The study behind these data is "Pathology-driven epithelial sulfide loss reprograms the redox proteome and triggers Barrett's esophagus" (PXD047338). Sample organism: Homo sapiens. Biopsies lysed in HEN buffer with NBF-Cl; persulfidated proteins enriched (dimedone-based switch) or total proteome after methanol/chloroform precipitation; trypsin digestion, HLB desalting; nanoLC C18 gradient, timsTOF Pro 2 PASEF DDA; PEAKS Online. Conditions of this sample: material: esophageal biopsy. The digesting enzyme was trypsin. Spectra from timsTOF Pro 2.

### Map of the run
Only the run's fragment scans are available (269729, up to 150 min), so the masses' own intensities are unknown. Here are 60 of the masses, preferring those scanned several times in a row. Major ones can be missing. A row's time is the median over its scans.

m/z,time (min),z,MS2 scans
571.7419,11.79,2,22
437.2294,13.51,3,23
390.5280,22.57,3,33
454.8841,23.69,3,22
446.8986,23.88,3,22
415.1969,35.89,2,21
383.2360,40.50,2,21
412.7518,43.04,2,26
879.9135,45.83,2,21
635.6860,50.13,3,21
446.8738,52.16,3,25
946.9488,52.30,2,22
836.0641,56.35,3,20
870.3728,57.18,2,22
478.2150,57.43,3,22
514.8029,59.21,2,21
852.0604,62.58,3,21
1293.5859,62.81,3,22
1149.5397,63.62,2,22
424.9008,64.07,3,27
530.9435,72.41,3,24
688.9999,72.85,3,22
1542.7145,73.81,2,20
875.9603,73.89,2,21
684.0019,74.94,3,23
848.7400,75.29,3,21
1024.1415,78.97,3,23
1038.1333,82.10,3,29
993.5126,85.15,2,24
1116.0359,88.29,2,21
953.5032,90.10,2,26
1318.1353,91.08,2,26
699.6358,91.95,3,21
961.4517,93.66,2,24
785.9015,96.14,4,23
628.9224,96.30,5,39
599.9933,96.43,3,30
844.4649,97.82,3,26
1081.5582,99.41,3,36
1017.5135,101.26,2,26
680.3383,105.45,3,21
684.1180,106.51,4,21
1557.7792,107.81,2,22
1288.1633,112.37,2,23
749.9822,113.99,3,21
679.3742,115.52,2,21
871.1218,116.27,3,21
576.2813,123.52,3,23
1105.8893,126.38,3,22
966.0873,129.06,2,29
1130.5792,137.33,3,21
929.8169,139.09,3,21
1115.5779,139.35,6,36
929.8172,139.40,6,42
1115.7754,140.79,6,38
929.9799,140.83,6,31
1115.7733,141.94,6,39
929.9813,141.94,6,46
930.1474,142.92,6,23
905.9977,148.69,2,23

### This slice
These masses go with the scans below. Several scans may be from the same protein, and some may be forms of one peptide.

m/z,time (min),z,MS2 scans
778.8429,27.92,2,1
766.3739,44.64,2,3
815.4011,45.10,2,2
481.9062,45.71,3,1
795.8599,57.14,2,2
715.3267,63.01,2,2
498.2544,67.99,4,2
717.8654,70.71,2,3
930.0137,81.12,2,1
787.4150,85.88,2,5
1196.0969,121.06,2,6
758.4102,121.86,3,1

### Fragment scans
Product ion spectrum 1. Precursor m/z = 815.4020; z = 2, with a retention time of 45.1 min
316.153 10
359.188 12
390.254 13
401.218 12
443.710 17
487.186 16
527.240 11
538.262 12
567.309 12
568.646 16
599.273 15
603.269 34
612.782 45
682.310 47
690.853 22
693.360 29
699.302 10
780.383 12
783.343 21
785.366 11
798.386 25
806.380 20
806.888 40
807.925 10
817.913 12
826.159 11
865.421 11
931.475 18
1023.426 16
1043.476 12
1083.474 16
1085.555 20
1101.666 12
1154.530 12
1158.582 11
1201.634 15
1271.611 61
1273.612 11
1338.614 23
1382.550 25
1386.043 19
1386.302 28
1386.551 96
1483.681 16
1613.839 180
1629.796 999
Annotated peaks: 1085.56 y9; 1271.61 y11; 359.19 b4; 682.31 b7; 1154.53 b11; 1483.68 b14; 401.22 y7-H2O(2+); 931.48 y8-NH3; 527.24 b6-H2O; 1023.43 b10-H2O; 806.89 p-NH3(2+); 1629.80 p
Match: ASSLDAHEETISIEK (0.90)
From: Serine/threonine-protein phosphatase 4 regulatory subunit 1 (PPP4R1, Q8TF05)

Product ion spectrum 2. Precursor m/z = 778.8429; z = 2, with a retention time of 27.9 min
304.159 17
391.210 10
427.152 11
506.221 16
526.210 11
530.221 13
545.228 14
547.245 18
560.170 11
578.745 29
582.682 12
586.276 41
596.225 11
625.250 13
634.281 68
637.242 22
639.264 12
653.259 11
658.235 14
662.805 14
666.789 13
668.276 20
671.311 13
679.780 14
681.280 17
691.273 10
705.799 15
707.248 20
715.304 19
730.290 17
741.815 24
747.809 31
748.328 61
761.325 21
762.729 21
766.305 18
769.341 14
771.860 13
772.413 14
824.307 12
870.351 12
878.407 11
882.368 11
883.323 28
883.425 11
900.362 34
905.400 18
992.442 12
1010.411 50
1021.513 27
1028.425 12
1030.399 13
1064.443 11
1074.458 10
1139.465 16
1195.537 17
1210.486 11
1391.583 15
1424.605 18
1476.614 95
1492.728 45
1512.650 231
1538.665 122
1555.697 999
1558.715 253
Annotated peaks: 304.16 y2; 547.25 y4; 634.28 y5; 900.36 y7; 1028.43 y9; 578.75 y10(2+); 586.28 b6; 530.22 y4-NH3; 882.37 y7-H2O; 883.32 y7-NH3; 1010.41 y9-H2O; 1139.47 y10-NH3; 905.40 b9-H2O; 992.44 b10-H2O
Match: AVTEQGAELSNEER and an aluminium ion in place of three protons (+23.958 Da), position not fixed by the fragments (0.40)
From: 14-3-3 protein theta (YWHAQ, P27348), if the peptide is right

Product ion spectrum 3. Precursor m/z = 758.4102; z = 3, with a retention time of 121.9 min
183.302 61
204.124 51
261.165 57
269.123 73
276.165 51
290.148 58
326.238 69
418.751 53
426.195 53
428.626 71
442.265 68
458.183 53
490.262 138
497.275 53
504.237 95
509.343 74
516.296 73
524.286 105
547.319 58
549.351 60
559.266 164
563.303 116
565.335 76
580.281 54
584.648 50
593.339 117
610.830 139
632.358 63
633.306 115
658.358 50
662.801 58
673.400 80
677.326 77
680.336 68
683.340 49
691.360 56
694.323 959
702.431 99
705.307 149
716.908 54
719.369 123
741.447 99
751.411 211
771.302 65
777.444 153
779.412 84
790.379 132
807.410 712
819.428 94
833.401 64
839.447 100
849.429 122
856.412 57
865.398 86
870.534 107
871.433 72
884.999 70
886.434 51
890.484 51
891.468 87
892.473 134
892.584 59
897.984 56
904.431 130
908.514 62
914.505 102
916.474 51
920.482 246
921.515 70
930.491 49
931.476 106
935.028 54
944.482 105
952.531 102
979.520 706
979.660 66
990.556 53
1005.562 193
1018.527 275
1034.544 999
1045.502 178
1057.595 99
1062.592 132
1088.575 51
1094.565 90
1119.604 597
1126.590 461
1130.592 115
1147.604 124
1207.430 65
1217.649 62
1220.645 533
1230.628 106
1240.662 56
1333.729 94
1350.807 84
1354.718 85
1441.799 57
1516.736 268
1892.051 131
Annotated peaks: 580.28 y4; 694.32 y5; 807.41 y6; 920.48 y7; 1034.54 y8; 1147.60 y9; 979.52 b9; 490.26 b9(2+); 1126.59 b10; 790.38 y6-NH3; 1130.59 y9-NH3; 819.43 b7-H2O; 890.48 b8-H2O; 891.47 b8-NH3; 290.15 int AAF
Match: LFSKPTYAAFINLLNNYQR (0.90)
From: Uridylate-specific endoribonuclease (ENDOU, P21128)

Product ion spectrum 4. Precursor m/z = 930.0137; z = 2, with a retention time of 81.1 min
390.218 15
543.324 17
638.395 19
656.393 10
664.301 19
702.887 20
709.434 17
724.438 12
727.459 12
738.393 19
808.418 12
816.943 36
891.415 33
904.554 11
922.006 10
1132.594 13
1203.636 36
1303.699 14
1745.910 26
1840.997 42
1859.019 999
Annotated peaks: 891.42 y8; 1132.59 y10; 1203.64 y11; 816.94 y16(2+); 1745.91 y17; 656.39 b7; 808.42 y16-NH3(2+); 638.40 b7-H2O; 709.43 b8-H2O; 1859.02 p
Match: LIGTATVALKDLTGDQSR (0.90)
From: Myoferlin (MYOF, Q9NZM1)

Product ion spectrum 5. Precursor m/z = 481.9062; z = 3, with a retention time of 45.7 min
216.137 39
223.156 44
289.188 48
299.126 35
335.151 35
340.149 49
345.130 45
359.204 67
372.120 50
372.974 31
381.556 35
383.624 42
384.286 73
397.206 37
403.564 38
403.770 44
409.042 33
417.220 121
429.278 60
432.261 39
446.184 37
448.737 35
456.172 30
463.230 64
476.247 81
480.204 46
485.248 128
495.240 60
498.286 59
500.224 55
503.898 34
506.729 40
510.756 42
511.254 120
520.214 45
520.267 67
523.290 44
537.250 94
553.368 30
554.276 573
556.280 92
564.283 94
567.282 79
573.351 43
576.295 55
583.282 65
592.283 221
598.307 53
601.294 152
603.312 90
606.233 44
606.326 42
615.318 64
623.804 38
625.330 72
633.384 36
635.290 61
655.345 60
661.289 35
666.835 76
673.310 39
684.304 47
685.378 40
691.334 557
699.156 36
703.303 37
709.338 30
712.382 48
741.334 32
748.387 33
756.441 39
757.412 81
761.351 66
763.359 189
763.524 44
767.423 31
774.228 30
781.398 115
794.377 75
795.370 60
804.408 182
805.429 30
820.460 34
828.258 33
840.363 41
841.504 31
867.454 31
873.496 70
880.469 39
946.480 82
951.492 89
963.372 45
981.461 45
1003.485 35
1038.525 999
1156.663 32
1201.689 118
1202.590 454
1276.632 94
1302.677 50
Annotated peaks: 417.22 y3; 554.28 y4; 691.33 y5; 804.41 y6; 951.49 y7; 476.25 y7(2+); 1038.53 y8; 601.29 y9(2+); 537.25 y4-NH3; 510.76 y8-H2O(2+); 511.25 y8-NH3(2+); 592.28 y9-H2O(2+); 485.25 int SFLH
Match: ELYSFLHHQNR (0.99)
From: Uridylate-specific endoribonuclease (ENDOU, P21128)

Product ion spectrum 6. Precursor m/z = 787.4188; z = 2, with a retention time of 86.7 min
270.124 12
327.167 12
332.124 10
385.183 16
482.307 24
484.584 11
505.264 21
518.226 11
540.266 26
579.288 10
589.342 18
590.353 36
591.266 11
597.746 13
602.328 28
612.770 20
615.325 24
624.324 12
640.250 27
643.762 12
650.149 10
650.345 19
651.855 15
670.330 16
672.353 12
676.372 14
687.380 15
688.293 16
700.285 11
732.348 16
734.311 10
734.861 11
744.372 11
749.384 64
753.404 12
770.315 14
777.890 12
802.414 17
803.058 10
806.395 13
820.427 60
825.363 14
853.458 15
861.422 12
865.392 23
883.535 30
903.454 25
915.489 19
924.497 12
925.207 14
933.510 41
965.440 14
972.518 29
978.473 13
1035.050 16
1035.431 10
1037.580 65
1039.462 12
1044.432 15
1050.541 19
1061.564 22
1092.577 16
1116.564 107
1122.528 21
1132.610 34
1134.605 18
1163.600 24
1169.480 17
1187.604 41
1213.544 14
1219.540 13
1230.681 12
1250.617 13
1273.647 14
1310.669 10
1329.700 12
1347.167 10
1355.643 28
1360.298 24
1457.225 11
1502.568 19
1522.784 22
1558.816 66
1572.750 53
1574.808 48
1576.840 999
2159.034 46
Annotated peaks: 602.33 y5; 749.38 y6; 820.43 y7; 933.51 y8; 1061.56 y9; 1132.61 y10; 687.38 y12(2+); 972.52 b9; 802.41 y7-H2O; 915.49 y8-H2O
Match: AELQAQIAFLQGER (0.90)
From: Striatin (STRN, O43815)

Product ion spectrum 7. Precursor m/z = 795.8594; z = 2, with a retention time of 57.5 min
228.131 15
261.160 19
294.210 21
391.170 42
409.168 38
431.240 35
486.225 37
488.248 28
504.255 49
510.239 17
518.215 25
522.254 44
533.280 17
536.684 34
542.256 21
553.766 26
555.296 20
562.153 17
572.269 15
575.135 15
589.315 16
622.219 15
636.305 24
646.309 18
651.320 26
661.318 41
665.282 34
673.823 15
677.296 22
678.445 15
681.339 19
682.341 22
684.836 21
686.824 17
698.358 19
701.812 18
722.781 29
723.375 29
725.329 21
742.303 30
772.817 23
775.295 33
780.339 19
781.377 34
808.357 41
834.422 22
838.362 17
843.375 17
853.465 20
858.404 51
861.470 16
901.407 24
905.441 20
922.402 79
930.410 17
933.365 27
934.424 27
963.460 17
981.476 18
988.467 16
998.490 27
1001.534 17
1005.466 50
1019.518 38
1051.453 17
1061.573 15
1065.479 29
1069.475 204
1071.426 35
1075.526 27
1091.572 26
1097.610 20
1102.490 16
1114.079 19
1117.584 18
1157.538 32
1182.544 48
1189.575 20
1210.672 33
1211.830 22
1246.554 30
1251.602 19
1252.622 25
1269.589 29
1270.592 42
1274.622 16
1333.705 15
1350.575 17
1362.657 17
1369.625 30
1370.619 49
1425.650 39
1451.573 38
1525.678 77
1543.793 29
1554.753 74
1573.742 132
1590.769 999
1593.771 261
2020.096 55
Annotated peaks: 431.24 y3; 661.32 y5; 808.36 y6; 922.40 y7; 1069.48 y8; 1182.54 y9; 1269.59 y10; 1370.62 y11; 409.17 b4; 522.25 b5; 930.41 b8; 858.40 y7-CH4SO; 1005.47 y8-CH4SO; 1051.45 y8-H2O; 1251.60 y10-H2O; 677.30 y11-NH3(2+); 504.26 b5-H2O; 651.32 b6-H2O; 1270.59 y10+i
Match: GYTSIFNM(ox)ETQQR (0.99)
From: Striatin (STRN, O43815)

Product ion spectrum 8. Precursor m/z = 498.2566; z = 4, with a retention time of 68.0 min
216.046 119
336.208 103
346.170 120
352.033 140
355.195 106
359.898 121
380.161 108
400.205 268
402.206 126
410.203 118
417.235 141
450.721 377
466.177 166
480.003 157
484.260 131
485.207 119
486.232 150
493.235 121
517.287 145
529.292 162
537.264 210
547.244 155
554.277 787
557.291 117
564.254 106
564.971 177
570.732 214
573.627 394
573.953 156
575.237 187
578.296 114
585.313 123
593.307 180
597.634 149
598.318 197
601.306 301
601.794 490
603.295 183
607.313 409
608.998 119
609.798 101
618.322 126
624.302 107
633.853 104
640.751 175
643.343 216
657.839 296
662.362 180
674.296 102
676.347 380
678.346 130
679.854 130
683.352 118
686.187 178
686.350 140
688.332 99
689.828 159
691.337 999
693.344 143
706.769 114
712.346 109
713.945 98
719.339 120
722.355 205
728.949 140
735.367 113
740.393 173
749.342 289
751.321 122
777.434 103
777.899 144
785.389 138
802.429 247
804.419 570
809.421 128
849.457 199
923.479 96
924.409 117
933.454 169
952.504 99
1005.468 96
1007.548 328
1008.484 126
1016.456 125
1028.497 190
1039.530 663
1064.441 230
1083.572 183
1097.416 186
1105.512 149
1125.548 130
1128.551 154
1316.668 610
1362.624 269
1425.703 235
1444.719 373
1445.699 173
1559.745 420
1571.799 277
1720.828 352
Compared with scan 5, this peptide measures about 546.30 Da heavier. Shared peaks include scan 5's y4, y5, y6 and y9(2+).
Annotated peaks: 554.28 y4; 691.34 y5; 346.17 y5(2+); 804.42 y6; 601.31 y9(2+); 657.84 y10(2+); 722.36 y11(2+); 1571.80 y12; 573.63 y13(3+); 1039.53 b9; 1425.70 y11-H2O; 777.90 y12-NH3(2+); 355.20 b4-CH4SO
Match: TAVM(ox)KELYSFLHHQNR (0.99)
From: Uridylate-specific endoribonuclease (ENDOU, P21128)

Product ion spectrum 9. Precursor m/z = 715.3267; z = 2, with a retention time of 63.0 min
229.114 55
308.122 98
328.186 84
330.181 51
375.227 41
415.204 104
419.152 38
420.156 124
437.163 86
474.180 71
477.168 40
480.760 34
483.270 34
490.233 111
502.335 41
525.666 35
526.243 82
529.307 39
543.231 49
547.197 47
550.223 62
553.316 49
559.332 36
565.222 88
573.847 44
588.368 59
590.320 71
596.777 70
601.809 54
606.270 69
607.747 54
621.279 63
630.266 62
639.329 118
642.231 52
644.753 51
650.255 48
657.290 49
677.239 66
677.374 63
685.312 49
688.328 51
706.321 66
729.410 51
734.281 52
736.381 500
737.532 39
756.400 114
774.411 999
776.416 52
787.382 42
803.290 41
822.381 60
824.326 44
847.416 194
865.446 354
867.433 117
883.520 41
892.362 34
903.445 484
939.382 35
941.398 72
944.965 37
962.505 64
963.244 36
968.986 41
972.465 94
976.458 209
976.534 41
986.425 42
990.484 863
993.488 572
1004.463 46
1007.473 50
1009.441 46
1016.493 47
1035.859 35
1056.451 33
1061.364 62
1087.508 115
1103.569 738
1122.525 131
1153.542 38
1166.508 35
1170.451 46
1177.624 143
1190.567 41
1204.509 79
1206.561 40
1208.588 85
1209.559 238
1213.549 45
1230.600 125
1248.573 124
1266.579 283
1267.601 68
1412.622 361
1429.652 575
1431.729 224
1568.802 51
Annotated peaks: 375.23 y3; 736.38 y6; 993.49 y8; 1122.53 y9; 1209.56 y10; 1266.58 y11; 308.12 b3; 437.16 b4; 565.22 b5; 1170.45 b10; 847.42 y7-H2O; 976.46 y8-NH3; 596.78 y10-NH3(2+); 1248.57 y11-H2O; 419.15 b4-H2O; 677.24 b6-NH3; 706.32 p-H2O(2+); 474.18 int SEQE
Match: YGSEQEFVDDLK (0.99)
From: Uridylate-specific endoribonuclease (ENDOU, P21128)

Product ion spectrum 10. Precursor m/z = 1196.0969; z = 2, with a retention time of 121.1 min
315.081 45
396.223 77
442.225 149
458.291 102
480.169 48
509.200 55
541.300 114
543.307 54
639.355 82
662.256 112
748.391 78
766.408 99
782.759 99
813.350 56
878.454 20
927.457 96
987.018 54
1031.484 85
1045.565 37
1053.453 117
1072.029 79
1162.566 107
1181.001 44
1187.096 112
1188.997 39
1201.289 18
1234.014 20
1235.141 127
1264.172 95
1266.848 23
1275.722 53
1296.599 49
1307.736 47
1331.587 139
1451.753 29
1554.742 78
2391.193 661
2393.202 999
Annotated peaks: 1554.74 y13; 442.23 b4; 541.30 b5; 766.41 b7; 748.39 b7-H2O; 1451.75 b13-H2O; 1187.10 p-H2O(2+); 2391.19 p
Match: VQDVVPQALLDQYLSM(ox)TDPSR (0.60)
From: Serine/threonine-protein phosphatase 4 regulatory subunit 1 (PPP4R1, Q8TF05), if the peptide is right

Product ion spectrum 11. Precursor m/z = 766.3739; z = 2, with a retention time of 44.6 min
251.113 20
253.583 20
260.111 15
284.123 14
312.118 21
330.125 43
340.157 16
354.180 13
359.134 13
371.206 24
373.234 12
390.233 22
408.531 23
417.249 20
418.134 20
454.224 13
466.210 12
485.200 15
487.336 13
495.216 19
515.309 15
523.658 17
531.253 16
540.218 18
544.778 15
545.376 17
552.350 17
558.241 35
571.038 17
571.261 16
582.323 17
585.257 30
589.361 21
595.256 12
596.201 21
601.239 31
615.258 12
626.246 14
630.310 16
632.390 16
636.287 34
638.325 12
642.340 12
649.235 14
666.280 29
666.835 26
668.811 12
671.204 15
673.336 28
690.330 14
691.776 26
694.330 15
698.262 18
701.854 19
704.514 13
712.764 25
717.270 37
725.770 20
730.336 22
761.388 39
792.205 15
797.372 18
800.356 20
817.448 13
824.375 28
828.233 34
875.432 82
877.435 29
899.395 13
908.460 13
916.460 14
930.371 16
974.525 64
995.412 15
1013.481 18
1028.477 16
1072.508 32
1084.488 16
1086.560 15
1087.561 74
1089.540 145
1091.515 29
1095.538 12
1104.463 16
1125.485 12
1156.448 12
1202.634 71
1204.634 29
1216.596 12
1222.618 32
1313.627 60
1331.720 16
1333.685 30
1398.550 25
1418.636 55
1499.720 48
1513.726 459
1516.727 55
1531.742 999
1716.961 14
Annotated peaks: 390.23 y3; 875.43 y7; 974.53 y8; 1089.54 y9; 1202.63 y10; 701.85 y12(2+); 330.13 b3; 558.24 b5; 1072.51 y9-NH3; 312.12 b3-H2O; 1125.49 b10-NH3; 1531.74 p
Match: EAELDVNEELDKK (0.90)
From: Platelet-activating factor acetylhydrolase IB subunit beta (PAFAH1B1, P43034)

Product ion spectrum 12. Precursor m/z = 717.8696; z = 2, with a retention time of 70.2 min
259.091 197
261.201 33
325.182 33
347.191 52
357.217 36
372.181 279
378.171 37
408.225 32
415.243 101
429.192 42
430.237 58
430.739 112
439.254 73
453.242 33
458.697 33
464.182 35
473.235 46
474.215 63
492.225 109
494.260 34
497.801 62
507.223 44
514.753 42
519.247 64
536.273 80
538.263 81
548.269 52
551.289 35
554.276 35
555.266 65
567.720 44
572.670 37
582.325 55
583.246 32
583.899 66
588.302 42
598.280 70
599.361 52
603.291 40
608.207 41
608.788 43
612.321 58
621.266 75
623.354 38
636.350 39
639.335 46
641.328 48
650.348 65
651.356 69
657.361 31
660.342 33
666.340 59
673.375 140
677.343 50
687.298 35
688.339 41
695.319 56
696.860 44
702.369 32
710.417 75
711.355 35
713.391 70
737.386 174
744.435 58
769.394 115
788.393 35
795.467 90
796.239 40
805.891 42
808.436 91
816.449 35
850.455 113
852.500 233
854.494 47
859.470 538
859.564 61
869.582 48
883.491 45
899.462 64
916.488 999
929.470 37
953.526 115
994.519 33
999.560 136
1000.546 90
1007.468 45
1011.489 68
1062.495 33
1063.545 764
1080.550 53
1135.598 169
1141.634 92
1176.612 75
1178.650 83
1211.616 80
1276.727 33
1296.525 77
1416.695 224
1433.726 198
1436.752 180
Annotated peaks: 859.47 y7; 430.24 y7(2+); 916.49 y8; 1063.55 y9; 259.09 b2; 372.18 b3; 519.25 b4; 795.47 y7-CH4SO; 899.46 y8-NH3; 999.56 y9-CH4SO; 1011.49 b9-NH3; 453.24 int PVQQ
Match: EEIFGPVQQIM(ox)K (0.90)
From: Aldehyde dehydrogenase 1A1 (ALDH1A1, P00352)

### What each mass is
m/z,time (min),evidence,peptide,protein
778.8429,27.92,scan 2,"AVTEQGAELSNEER and an aluminium ion in place of three protons (+23.958 Da), position not fixed by the fragments (only a guess)","YWHAQ, if the peptide is right"
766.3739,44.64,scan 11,EAELDVNEELDKK,PAFAH1B1
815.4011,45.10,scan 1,ASSLDAHEETISIEK,PPP4R1
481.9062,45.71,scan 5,ELYSFLHHQNR,ENDOU
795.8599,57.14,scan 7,GYTSIFNM(ox)ETQQR,STRN
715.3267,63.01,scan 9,YGSEQEFVDDLK,ENDOU
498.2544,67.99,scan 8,TAVM(ox)KELYSFLHHQNR,ENDOU
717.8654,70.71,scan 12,EEIFGPVQQIM(ox)K,ALDH1A1
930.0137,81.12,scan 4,LIGTATVALKDLTGDQSR,MYOF
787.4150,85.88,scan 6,AELQAQIAFLQGER,STRN
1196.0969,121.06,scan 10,VQDVVPQALLDQYLSM(ox)TDPSR (uncertain),"PPP4R1, if the peptide is right"
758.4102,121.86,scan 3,LFSKPTYAAFINLLNNYQR,ENDOU

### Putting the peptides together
- Scans 3, 5, 8 and 9: 4 peptides of Uridylate-specific endoribonuclease (ENDOU, P21128). These scans cover residues 193-211 and 237-264 of its 410 residues.
- Scans 6 and 7: 2 peptides of Striatin (STRN, O43815). These scans cover residues 75-88 and 637-649 of its 780 residues.